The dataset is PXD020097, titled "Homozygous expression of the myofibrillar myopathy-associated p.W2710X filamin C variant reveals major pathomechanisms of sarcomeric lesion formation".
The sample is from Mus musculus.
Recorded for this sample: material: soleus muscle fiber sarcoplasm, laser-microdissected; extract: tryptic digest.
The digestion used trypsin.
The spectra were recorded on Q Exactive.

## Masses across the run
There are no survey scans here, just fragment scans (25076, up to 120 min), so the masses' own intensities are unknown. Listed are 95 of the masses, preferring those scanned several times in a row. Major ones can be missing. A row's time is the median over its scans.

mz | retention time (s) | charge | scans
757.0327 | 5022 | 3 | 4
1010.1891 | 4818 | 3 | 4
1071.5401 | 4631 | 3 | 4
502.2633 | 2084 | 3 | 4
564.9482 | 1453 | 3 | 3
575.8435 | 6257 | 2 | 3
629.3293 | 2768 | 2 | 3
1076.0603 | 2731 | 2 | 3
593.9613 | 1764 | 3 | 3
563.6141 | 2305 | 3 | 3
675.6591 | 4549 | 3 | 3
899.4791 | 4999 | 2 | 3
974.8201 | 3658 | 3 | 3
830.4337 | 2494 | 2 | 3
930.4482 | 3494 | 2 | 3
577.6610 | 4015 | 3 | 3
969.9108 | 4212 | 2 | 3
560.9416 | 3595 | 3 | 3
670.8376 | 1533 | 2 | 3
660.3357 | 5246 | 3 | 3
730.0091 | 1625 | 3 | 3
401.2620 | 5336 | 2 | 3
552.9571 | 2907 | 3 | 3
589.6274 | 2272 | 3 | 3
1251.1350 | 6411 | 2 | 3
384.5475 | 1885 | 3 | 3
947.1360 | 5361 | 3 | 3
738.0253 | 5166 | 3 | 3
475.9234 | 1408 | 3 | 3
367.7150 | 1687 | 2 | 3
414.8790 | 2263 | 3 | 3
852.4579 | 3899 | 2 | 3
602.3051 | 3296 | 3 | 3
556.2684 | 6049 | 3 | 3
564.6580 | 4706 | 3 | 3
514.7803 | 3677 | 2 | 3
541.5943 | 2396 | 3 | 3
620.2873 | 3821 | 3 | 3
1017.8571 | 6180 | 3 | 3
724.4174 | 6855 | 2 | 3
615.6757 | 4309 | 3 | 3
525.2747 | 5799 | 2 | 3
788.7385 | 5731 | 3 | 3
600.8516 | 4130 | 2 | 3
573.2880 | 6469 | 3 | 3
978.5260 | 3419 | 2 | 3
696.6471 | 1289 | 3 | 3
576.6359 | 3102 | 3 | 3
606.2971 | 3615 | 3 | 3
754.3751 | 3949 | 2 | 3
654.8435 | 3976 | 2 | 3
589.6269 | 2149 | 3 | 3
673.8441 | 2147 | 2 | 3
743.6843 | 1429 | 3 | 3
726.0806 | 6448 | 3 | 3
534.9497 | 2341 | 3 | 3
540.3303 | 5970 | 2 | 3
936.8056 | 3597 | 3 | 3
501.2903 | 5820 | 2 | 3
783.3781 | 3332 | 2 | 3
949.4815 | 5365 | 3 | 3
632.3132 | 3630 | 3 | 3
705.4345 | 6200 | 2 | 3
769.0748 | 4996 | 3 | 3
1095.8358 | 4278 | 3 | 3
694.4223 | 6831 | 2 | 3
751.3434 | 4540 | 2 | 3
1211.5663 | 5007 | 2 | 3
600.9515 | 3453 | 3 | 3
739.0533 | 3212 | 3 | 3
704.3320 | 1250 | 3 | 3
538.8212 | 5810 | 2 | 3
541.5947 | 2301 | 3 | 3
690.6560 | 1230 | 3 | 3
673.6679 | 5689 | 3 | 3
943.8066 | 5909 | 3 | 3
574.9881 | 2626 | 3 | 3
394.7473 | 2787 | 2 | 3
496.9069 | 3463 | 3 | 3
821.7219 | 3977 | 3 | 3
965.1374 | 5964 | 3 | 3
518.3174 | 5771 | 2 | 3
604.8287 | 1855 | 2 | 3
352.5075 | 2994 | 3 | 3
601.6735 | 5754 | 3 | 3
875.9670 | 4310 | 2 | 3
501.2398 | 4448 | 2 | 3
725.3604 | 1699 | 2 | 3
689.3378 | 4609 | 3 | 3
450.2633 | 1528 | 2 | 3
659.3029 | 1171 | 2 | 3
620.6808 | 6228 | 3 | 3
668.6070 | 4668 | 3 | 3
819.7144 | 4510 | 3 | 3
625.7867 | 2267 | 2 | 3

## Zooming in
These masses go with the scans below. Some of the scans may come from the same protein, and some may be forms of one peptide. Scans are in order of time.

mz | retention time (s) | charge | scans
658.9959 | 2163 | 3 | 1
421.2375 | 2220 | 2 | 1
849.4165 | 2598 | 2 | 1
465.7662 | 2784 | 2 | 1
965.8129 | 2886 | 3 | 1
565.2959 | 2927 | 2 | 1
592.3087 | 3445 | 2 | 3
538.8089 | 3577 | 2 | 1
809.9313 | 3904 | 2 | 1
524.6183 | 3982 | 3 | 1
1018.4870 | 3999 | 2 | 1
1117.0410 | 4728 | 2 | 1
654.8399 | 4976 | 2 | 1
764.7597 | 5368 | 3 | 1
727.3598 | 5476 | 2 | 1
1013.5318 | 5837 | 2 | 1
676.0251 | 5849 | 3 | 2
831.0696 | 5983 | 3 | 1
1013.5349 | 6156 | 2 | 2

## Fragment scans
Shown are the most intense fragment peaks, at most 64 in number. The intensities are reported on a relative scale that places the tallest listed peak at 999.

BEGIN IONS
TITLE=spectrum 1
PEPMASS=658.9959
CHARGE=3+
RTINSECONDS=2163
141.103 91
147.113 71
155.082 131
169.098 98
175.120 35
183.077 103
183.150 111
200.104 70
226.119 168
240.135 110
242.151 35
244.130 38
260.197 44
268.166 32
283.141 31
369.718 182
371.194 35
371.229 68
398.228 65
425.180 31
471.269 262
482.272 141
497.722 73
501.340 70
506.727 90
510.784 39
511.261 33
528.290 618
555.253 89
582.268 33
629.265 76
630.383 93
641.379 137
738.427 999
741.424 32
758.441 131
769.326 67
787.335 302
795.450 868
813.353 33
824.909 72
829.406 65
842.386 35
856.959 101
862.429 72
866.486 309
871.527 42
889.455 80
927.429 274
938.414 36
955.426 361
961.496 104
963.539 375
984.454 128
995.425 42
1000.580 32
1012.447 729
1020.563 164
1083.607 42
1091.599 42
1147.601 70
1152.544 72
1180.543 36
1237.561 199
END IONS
Possible identities:
* NGDRGETGPAGPAGPIGPAGAR [99%]
Protein: Collagen alpha-1(I) chain (Col1a1, P11087)
Explained peaks: 141.10 = int(PA-CO) | 155.08 = int(GP) | 169.10 = int(PA) | 175.12 = y1 | 200.10 = int(AGA) | 226.12 = int(GPA) | 268.17 = int(GPI) | 283.14 = int(GPAG) | 369.72 = y8^2 | 398.23 = y9^2 | 471.27 = y5 | 482.27 = y11^2 | 497.72 = b11-H2O^2 | 506.73 = b11^2 | 510.78 = y12^2 | 511.26 = y6-NH3 | 528.29 = y6 | 555.25 = b12^2 | 629.27 = b6 | 641.38 = y7 | 738.43 = y8 | 769.33 = b8-H2O | 787.34 = b8 | 795.45 = y9 | 866.49 = y10 | 927.43 = a10 | 955.43 = b10 | 963.54 = y11 | 984.45 = a11 | 995.43 = b11-NH3 | 1012.45 = b11 | 1020.56 = y12 | 1091.60 = y13 | 1152.54 = a13 | 1180.54 = b13 | 1237.56 = b14

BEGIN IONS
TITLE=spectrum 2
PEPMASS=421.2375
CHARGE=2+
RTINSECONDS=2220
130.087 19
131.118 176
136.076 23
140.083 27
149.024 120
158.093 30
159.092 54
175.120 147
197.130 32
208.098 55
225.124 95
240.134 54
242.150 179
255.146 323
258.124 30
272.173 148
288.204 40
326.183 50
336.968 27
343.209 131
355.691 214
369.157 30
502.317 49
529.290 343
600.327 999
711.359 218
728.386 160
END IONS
Possible identities:
* LQAWAPR [99%]
Protein: Junctional sarcoplasmic reticulum protein 1 (Jsrp1, Q3MI48)
Explained peaks: 158.09 = y1-NH3 | 159.09 = imm(W) | 175.12 = y1 | 225.12 = b2-NH3 | 242.15 = b2 | 255.15 = y2-NH3 | 258.12 = int(AW) | 272.17 = y2 | 326.18 = y3-NH3 | 343.21 = y3 | 529.29 = y4 | 600.33 = y5 | 711.36 = y6-NH3 | 728.39 = y6

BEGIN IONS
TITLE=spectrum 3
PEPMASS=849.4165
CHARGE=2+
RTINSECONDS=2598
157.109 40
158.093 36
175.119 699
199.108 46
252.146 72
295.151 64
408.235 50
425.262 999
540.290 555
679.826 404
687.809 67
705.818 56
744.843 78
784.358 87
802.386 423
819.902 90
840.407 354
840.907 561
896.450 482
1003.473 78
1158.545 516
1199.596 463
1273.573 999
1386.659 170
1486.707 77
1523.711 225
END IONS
Possible identities:
* IPEGERVDFDDIHR [90%]
Protein: Troponin T, slow skeletal muscle (Tnnt1, O88346)
Explained peaks: 157.11 = y1-H2O | 158.09 = y1-NH3 | 175.12 = y1 | 295.15 = y2-NH3 | 408.24 = y3-NH3 | 425.26 = y3 | 540.29 = y4 | 679.83 = y11^2 | 784.36 = y13-NH3^2 | 802.39 = y6 | 840.41 = precursor-H2O^2 | 840.91 = precursor-NH3^2 | 896.45 = b8 | 1158.55 = b10 | 1273.57 = b11 | 1386.66 = b12 | 1523.71 = b13

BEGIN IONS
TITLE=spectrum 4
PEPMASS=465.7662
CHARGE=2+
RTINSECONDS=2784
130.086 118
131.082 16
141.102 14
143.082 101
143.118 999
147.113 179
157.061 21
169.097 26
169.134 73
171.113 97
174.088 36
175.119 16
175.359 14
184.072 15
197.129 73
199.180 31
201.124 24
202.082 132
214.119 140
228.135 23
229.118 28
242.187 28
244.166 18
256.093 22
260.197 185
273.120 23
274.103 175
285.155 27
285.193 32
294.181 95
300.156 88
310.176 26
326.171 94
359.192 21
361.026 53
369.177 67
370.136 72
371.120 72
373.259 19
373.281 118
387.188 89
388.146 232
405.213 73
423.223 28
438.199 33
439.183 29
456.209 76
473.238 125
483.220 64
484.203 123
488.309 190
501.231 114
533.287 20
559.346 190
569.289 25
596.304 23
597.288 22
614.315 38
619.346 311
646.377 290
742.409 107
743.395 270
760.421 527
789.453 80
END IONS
Possible identities:
* LGGGESAVLK [75%]
Protein: Integrin alpha-8 (Itga8, A2ARA8), if the peptide is right
Explained peaks: 130.09 = y1-NH3 | 143.12 = a2 | 147.11 = y1 | 171.11 = b2 | 228.14 = b3 | 242.19 = y2-H2O | 256.09 = int(GES-H2O) | 260.20 = y2 | 274.10 = int(GES) | 285.16 = b4 | 387.19 = int(ESAV) | 473.24 = a6 | 483.22 = b6-H2O | 501.23 = b6 | 646.38 = y6 | 742.41 = y8-H2O | 743.40 = y8-NH3 | 760.42 = y8

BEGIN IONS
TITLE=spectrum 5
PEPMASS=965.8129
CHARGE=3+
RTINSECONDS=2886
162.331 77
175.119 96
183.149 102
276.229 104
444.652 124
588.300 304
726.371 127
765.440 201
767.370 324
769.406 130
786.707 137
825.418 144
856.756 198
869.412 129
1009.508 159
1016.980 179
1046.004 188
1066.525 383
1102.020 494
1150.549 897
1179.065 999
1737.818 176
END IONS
Possible identities:
* GLTGPIGPP(ox)GPAGAP(ox)GDKGEAGPSGPP(ox)GPTGAR [30%]
Protein: Collagen alpha-1(I) chain (Col1a1, P11087), if the peptide is right
Explained peaks: 175.12 = y1 | 726.37 = y16^2 | 825.42 = y9 | 1009.51 = y11 | 1016.98 = y23^2 | 1066.53 = y12 | 1102.02 = y25^2 | 1150.55 = y26^2 | 1179.07 = y27^2

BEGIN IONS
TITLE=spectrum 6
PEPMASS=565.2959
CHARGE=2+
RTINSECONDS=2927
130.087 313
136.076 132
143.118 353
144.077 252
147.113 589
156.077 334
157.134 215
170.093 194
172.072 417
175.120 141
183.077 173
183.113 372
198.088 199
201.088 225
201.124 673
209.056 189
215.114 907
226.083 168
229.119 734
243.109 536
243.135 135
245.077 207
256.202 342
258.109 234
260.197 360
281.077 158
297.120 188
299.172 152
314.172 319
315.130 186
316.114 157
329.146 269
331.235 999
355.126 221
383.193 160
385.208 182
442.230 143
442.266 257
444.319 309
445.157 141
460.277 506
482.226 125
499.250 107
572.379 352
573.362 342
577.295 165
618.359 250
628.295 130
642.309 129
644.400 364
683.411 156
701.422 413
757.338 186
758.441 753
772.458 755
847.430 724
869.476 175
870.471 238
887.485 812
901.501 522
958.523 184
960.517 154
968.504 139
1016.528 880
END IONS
Possible identities:
* (cam)-NAENAIEALK [85%]
Protein: Sarcoplasmic/endoplasmic reticulum calcium ATPase 1 (Atp2a1, Q8R429) (or a close relative)
Explained peaks: 130.09 = y1-NH3 | 144.08 = a1 | 147.11 = y1 | 172.07 = b1 | 183.08 = int(AE-H2O) | 201.09 = int(AE) | 215.11 = a2 | 226.08 = b2-NH3 | 243.11 = b2 | 243.14 = int(IE) | 260.20 = y2 | 297.12 = int(AEN-H2O) | 299.17 = int(NAI) | 314.17 = int(AIE) | 315.13 = int(AEN) | 331.24 = y3 | 355.13 = b3-NH3 | 385.21 = int(AIEA) | 442.27 = y4-H2O | 460.28 = y4 | 573.36 = y5 | 644.40 = y6 | 758.44 = y7 | 869.48 = y8-H2O | 887.49 = y8 | 958.52 = y9

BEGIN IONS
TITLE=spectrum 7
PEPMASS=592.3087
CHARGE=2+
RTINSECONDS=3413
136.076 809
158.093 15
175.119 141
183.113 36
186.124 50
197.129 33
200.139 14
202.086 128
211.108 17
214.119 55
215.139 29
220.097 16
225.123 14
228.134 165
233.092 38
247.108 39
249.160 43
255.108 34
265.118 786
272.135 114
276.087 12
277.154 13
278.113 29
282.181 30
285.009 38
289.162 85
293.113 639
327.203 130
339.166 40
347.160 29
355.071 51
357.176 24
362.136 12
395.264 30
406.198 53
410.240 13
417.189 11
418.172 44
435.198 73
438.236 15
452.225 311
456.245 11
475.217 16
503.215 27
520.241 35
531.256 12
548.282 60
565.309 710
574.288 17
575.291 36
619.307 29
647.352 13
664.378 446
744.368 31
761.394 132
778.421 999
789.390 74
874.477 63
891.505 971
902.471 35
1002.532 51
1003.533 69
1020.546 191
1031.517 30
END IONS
Possible identities:
* YEINVLYNR [99%]
Protein: Troponin T, slow skeletal muscle (Tnnt1, O88346)
Explained peaks: 136.08 = imm(Y) | 158.09 = y1-NH3 | 175.12 = y1 | 186.12 = int(NV-CO) | 200.14 = int(IN-CO) | 214.12 = int(NV) | 228.13 = int(IN) | 249.16 = int(LY-CO) | 265.12 = a2 | 272.14 = y2-NH3 | 277.15 = int(LY) | 278.11 = int(YN) | 289.16 = y2 | 293.11 = b2 | 327.20 = int(INV) | 339.17 = int(EIN-H2O) | 357.18 = int(EIN) | 406.20 = b3 | 435.20 = y3-NH3 | 452.23 = y3 | 456.25 = int(EINV) | 503.22 = b4-NH3 | 520.24 = b4 | 548.28 = y4-NH3 | 565.31 = y4 | 619.31 = b5 | 647.35 = y5-NH3 | 664.38 = y5 | 761.39 = y6-NH3 | 778.42 = y6 | 874.48 = y7-NH3 | 891.51 = y7 | 1002.53 = y8-H2O | 1020.55 = y8

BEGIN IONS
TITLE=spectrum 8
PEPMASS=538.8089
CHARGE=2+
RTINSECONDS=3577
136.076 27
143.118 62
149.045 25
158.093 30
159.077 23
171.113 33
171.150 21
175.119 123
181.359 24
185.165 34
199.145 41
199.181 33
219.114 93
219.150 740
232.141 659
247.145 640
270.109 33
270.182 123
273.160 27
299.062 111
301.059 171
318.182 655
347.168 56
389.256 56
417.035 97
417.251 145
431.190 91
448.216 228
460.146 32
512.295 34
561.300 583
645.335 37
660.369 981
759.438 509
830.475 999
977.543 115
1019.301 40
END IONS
Possible identities:
* VFAVVITDGR [99%]
Protein: Collagen alpha-2(VI) chain (Col6a2, Q02788)
Explained peaks: 143.12 = int(AV-CO) | 158.09 = y1-NH3 | 171.11 = int(AV) | 171.15 = int(VV-CO) | 175.12 = y1 | 199.15 = int(VV) | 219.11 = int(FA) | 219.15 = a2 | 232.14 = y2 | 247.15 = b2 | 270.18 = int(AVV) | 318.18 = b3 | 347.17 = y3 | 389.26 = a4 | 417.25 = b4 | 431.19 = y4-NH3 | 448.22 = y4 | 561.30 = y5 | 660.37 = y6 | 759.44 = y7 | 830.48 = y8 | 977.54 = y9

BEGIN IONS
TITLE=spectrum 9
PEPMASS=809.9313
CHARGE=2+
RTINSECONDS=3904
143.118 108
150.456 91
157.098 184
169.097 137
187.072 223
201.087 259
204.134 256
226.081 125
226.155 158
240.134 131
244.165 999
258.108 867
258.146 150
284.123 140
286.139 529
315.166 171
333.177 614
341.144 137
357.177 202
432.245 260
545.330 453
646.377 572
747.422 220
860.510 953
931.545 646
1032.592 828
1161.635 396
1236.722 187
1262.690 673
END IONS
Possible identities:
* VGEATETALTTLVEK(cam) [50%]
* VGEATETALTTLVE(cam)K [20%]
The site of the modification is ambiguous.
Protein: Sarcoplasmic/endoplasmic reticulum calcium ATPase 1 (Atp2a1, Q8R429), if the peptide is right
Explained peaks under the best match: 157.10 = b2 | 187.07 = int(GE) | 201.09 = int(EA) | 204.13 = y1 | 258.11 = int(GEA) | 258.15 = a3 | 286.14 = b3 | 315.17 = y2-H2O | 333.18 = y2 | 357.18 = b4 | 432.25 = y3 | 545.33 = y4 | 646.38 = y5 | 747.42 = y6 | 860.51 = y7 | 931.55 = y8 | 1032.59 = y9 | 1161.64 = y10 | 1262.69 = y11

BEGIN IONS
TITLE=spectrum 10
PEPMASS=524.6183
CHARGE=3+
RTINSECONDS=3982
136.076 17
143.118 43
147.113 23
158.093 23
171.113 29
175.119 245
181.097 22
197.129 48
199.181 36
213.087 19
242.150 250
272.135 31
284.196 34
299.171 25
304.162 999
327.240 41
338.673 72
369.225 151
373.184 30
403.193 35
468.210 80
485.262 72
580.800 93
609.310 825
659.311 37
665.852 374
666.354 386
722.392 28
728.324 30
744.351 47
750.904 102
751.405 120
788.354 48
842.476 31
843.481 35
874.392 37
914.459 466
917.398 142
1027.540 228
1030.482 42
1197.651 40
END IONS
Possible identities:
* LGAIAKDPK(fo)SETGTR [20%]
* LGAIAK(fo)DPKSETGTR [10%]
The site of the modification is ambiguous.
Protein: Collagen alpha-2(VI) chain (Col6a2, Q02788), if the peptide is right
Explained peaks under the best match: 143.12 = a2 | 158.09 = y1-NH3 | 171.11 = b2 | 175.12 = y1 | 242.15 = b3 | 609.31 = y11^2 | 665.85 = y12^2 | 666.35 = y12^2+i

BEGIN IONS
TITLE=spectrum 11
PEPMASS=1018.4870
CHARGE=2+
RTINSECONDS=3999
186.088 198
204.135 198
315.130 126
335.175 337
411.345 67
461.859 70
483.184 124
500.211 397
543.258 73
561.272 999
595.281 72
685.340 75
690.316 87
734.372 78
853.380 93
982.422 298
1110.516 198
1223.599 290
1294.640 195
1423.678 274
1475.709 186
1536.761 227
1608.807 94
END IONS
Possible identities:
* NAENAIEALKEYEPEMGK [99%]
Protein: Sarcoplasmic/endoplasmic reticulum calcium ATPase 1 (Atp2a1, Q8R429) (or a close relative)
Explained peaks: 186.09 = b2 | 204.14 = y2 | 315.13 = b3 | 335.18 = y3 | 483.18 = b5-NH3 | 500.21 = b5 | 543.26 = y5-H2O | 561.27 = y5 | 595.28 = b6-H2O | 690.32 = y6 | 853.38 = y7 | 982.42 = y8 | 1110.52 = y9 | 1223.60 = y10 | 1294.64 = y11 | 1423.68 = y12 | 1475.71 = b13 | 1536.76 = y13

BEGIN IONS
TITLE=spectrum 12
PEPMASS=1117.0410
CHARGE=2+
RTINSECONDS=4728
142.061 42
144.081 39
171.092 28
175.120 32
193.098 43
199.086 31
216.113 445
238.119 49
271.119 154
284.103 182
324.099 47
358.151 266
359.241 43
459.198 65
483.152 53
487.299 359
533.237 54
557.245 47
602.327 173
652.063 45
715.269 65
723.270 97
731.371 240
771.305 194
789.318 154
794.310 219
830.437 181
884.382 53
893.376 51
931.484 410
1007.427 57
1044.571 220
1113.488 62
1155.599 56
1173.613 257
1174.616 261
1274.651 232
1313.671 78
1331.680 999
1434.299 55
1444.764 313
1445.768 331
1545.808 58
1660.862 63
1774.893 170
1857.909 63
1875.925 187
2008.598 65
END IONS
Possible identities:
* (cam)-WNTDNTLGTEITVEDQLAR [70%]
Protein: Non-selective voltage-gated ion channel VDAC1 (Vdac1, Q60932), if the peptide is right
Explained peaks: 175.12 = y1 | 216.11 = a1 | 358.15 = b2 | 359.24 = y3 | 459.20 = b3 | 487.30 = y4 | 602.33 = y5 | 731.37 = y6 | 771.31 = b6-H2O | 789.32 = b6 | 830.44 = y7 | 884.38 = b7-H2O | 931.48 = y8 | 1044.57 = y9 | 1155.60 = y10-H2O | 1173.61 = y10 | 1174.62 = y10+i | 1274.65 = y11 | 1313.67 = y12-H2O | 1331.68 = y12 | 1444.76 = y13 | 1445.77 = y13+i | 1545.81 = y14 | 1774.89 = y16 | 1857.91 = y17-H2O | 1875.93 = y17

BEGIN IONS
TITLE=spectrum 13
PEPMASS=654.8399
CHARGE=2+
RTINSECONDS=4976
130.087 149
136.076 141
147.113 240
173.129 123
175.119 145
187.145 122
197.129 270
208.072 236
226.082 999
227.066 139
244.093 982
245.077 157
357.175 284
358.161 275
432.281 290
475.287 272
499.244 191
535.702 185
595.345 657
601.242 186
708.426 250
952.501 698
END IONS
Possible identities:
* (fo)-SQIDELYATIK [90%]
Protein: Long-chain-fatty-acid--CoA ligase 1 (Acsl1, P41216)
Explained peaks: 130.09 = y1-NH3 | 136.08 = imm(Y) | 147.11 = y1 | 226.08 = b2-H2O | 227.07 = b2-NH3 | 244.09 = b2 | 245.08 = int(DE) | 357.18 = b3 | 358.16 = int(IDE) | 432.28 = y4 | 595.35 = y5 | 601.24 = b5 | 708.43 = y6 | 952.50 = y8

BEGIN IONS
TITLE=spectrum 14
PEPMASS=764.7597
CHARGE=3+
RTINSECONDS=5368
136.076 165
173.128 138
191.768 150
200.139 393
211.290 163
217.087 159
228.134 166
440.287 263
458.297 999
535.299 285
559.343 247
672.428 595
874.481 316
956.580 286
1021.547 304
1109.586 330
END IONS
Possible identities:
* (cam)-GIAVHPELFSIDNGLLTPTLK [35%]
Protein: Long-chain-fatty-acid--CoA ligase 1 (Acsl1, P41216), if the peptide is right
Explained peaks: 200.14 = a2 | 228.13 = b2 | 440.29 = y4-H2O | 458.30 = y4 | 535.30 = b5 | 559.34 = y5 | 672.43 = y6 | 874.48 = b8 | 956.58 = y9 | 1021.55 = b9

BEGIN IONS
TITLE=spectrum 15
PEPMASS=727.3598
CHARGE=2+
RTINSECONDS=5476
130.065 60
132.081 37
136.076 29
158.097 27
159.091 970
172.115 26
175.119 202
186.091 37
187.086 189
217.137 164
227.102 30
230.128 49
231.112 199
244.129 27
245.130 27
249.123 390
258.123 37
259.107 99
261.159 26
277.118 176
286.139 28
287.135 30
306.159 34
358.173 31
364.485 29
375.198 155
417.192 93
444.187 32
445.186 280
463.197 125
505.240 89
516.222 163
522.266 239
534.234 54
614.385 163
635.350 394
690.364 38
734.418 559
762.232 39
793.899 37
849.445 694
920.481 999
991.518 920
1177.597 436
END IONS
Possible identities:
* EFWAADVIFAER [99%]
Protein: Histone-lysine N-methyltransferase Smyd1 (Smyd1, P97443)
Explained peaks: 159.09 = imm(W) | 175.12 = y1 | 230.13 = int(WA-CO) | 249.12 = a2 | 258.12 = int(WA) | 259.11 = b2-H2O | 261.16 = int(IF) | 277.12 = b2 | 286.14 = int(ADV) | 287.14 = y2-NH3 | 358.17 = y3-NH3 | 375.20 = y3 | 444.19 = int(WAAD) | 445.19 = b3-H2O | 463.20 = b3 | 505.24 = y4-NH3 | 516.22 = b4-H2O | 522.27 = y4 | 534.23 = b4 | 635.35 = y5 | 734.42 = y6 | 849.45 = y7 | 920.48 = y8 | 991.52 = y9 | 1177.60 = y10

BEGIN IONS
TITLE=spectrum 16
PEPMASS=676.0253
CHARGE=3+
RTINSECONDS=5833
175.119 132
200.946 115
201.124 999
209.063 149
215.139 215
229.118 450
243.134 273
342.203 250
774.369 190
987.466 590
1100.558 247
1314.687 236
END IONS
Possible identities:
* DLLELQTLIDVH(cam)FEQR [30%]
* DLLELQTLIDVHFE(cam)QR [5%]
The site of the modification is ambiguous.
Protein: Troponin T, slow skeletal muscle (Tnnt1, O88346), if the peptide is right
Explained peaks under the best match: 175.12 = y1 | 201.12 = a2 | 215.14 = int(TL) | 229.12 = b2 | 243.13 = int(LE) | 342.20 = b3 | 987.47 = y7 | 1100.56 = y8 | 1314.69 = y10

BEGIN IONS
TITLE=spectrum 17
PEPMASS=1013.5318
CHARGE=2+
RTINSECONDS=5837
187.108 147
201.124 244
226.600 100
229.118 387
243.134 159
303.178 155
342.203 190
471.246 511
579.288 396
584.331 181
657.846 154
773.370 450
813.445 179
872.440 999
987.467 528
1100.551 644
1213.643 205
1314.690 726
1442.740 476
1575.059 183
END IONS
Possible identities:
* DLLELQTLIDVH(cam)FEQR [75%]
Protein: Troponin T, slow skeletal muscle (Tnnt1, O88346), if the peptide is right
Explained peaks: 201.12 = a2 | 229.12 = b2 | 243.13 = int(LE) | 303.18 = y2 | 342.20 = b3 | 471.25 = b4 | 579.29 = y4 | 584.33 = b5 | 657.85 = y10^2 | 773.37 = y5 | 813.45 = b7 | 872.44 = y6 | 987.47 = y7 | 1100.55 = y8 | 1213.64 = y9 | 1314.69 = y10 | 1442.74 = y11

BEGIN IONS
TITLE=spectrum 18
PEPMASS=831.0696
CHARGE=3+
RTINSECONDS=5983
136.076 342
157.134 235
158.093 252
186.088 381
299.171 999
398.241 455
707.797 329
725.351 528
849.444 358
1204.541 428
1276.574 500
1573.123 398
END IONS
Possible identities:
* (cam)-GALVLGYEGWLAGYQMNFETSK [40%]
Protein: Non-selective voltage-gated ion channel VDAC1 (Vdac1, Q60932), if the peptide is right
Explained peaks: 136.08 = imm(Y) | 158.09 = a2 | 186.09 = b2 | 299.17 = b3 | 398.24 = b4 | 725.35 = y6 | 1204.54 = y10

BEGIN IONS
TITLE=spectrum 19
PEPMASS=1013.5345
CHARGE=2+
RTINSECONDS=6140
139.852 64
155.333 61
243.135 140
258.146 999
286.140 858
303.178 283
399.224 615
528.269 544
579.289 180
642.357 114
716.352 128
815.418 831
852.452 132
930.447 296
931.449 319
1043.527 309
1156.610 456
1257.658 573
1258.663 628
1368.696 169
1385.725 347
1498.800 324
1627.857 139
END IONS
Possible identities:
* (cam)-DLLELQTLIDVHFEQR [70%]
Protein: Troponin T, slow skeletal muscle (Tnnt1, O88346), if the peptide is right
Explained peaks: 243.14 = int(LE) | 258.15 = a2 | 286.14 = b2 | 303.18 = y2 | 399.22 = b3 | 528.27 = b4 | 579.29 = y4 | 716.35 = y5 | 815.42 = y6 | 852.45 = b7-H2O | 930.45 = y7 | 931.45 = y7+i | 1043.53 = y8 | 1156.61 = y9 | 1257.66 = y10 | 1258.66 = y10+i | 1368.70 = y11-NH3 | 1385.73 = y11 | 1498.80 = y12 | 1627.86 = y13

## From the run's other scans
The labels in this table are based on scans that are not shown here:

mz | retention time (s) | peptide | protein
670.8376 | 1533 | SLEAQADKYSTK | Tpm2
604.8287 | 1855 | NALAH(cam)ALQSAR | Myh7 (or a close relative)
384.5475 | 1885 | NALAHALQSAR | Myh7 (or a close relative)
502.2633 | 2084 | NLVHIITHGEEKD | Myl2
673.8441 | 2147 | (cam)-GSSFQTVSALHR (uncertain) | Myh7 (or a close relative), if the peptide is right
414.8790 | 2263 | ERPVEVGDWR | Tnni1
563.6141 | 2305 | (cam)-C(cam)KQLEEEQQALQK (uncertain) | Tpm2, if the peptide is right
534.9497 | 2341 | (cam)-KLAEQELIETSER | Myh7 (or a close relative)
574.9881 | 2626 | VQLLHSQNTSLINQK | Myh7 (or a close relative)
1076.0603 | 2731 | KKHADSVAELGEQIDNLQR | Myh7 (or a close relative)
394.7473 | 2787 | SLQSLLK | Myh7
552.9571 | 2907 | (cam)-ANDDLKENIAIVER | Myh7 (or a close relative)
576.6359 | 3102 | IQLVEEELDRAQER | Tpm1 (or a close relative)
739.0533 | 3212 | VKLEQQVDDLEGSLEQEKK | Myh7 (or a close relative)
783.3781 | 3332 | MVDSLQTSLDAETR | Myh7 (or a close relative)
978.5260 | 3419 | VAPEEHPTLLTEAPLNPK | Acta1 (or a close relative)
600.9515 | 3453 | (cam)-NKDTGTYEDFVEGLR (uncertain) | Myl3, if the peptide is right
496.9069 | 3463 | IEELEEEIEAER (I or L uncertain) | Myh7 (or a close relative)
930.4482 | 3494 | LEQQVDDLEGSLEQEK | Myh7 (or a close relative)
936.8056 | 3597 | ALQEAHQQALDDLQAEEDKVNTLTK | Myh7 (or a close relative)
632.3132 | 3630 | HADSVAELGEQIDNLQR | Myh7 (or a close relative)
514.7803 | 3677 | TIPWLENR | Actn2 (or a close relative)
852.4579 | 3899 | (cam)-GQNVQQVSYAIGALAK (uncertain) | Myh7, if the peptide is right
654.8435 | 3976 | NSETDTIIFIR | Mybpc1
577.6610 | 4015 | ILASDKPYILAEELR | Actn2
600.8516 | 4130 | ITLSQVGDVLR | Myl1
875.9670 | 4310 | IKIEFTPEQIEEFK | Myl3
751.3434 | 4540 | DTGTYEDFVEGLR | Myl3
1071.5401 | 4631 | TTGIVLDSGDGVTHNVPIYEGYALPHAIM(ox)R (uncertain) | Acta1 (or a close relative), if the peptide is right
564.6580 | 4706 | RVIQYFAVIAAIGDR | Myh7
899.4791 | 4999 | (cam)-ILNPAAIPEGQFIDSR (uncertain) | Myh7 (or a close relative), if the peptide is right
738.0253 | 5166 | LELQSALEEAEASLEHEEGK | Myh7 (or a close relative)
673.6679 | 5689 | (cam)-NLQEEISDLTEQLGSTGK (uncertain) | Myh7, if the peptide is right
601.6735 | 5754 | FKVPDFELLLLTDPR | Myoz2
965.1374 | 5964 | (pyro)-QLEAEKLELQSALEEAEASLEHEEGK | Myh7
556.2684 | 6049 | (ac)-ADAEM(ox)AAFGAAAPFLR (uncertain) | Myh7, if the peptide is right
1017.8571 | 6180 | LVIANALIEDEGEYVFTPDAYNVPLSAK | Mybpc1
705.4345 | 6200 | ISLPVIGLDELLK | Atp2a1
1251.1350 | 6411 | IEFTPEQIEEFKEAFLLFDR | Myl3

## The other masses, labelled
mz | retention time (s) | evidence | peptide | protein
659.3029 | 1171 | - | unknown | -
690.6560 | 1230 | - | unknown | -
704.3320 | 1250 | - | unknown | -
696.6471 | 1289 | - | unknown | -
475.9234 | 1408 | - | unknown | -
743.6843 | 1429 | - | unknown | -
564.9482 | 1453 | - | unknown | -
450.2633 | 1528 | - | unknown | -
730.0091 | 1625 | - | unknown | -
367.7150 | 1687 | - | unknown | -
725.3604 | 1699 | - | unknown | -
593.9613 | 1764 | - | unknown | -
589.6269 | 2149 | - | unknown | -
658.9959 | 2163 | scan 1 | NGDRGETGPAGPAGPIGPAGAR | Col1a1
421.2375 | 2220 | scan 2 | LQAWAPR | Jsrp1
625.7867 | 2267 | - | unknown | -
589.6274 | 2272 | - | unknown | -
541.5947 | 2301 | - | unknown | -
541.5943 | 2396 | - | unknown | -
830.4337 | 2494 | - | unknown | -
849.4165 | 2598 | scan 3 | IPEGERVDFDDIHR | Tnnt1
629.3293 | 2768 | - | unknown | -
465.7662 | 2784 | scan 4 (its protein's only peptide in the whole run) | LGGGESAVLK (uncertain) | Itga8, if the peptide is right (rests on one peptide)
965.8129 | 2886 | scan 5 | GLTGPIGPP(ox)GPAGAP(ox)GDKGEAGPSGPP(ox)GPTGAR (only a guess) | Col1a1, if the peptide is right
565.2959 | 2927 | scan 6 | (cam)-NAENAIEALK | Atp2a1 (or a close relative)
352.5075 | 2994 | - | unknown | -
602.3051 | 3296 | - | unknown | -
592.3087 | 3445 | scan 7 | YEINVLYNR | Tnnt1
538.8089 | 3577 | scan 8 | VFAVVITDGR | Col6a2
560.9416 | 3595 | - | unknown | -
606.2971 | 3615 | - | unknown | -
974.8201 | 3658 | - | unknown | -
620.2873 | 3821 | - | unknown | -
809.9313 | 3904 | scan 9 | VGEATETALTTLVEK(cam) (uncertain) | Atp2a1, if the peptide is right
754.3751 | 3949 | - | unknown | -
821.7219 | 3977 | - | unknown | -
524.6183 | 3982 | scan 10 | LGAIAKDPK(fo)SETGTR (only a guess) | Col6a2, if the peptide is right
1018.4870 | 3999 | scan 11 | NAENAIEALKEYEPEMGK | Atp2a1 (or a close relative)
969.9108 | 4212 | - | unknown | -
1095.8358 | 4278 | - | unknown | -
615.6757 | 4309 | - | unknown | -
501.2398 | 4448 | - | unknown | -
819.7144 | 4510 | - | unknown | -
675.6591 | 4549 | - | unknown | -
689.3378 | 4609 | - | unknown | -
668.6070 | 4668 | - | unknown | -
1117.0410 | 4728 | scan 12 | (cam)-WNTDNTLGTEITVEDQLAR (uncertain) | Vdac1, if the peptide is right
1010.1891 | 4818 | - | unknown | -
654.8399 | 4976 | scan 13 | (fo)-SQIDELYATIK | Acsl1
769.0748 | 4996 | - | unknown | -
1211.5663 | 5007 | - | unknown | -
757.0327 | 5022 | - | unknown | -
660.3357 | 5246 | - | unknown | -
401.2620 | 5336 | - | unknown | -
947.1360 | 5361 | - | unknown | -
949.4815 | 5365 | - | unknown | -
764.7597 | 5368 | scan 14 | (cam)-GIAVHPELFSIDNGLLTPTLK (only a guess) | Acsl1, if the peptide is right
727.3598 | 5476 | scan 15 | EFWAADVIFAER | Smyd1
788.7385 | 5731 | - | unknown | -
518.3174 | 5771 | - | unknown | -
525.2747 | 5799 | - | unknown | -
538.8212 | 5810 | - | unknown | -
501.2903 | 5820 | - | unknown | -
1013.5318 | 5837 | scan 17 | DLLELQTLIDVH(cam)FEQR (uncertain) | Tnnt1, if the peptide is right
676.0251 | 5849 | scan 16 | DLLELQTLIDVH(cam)FEQR (only a guess) | Tnnt1, if the peptide is right
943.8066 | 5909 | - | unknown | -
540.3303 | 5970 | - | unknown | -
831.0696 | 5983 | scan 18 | (cam)-GALVLGYEGWLAGYQMNFETSK (only a guess) | Vdac1, if the peptide is right
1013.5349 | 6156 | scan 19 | (cam)-DLLELQTLIDVHFEQR (uncertain) | Tnnt1, if the peptide is right
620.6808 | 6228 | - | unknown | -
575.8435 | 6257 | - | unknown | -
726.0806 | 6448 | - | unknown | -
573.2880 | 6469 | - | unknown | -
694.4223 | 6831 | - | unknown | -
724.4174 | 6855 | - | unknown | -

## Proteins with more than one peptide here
- Scans 3 and 7: 2 peptides of Troponin T, slow skeletal muscle (Tnnt1, O88346). These scans cover residues 55-68 and 233-241 of its 262 residues. Scans 16, 17 and 19 may belong here too.
- Scans 6 and 11: 2 peptides of Sarcoplasmic/endoplasmic reticulum calcium ATPase 1 (Atp2a1, Q8R429). These scans cover residues 111-128 of its 994 residues. Each could also come from a close relative. Scan 9 may belong here too.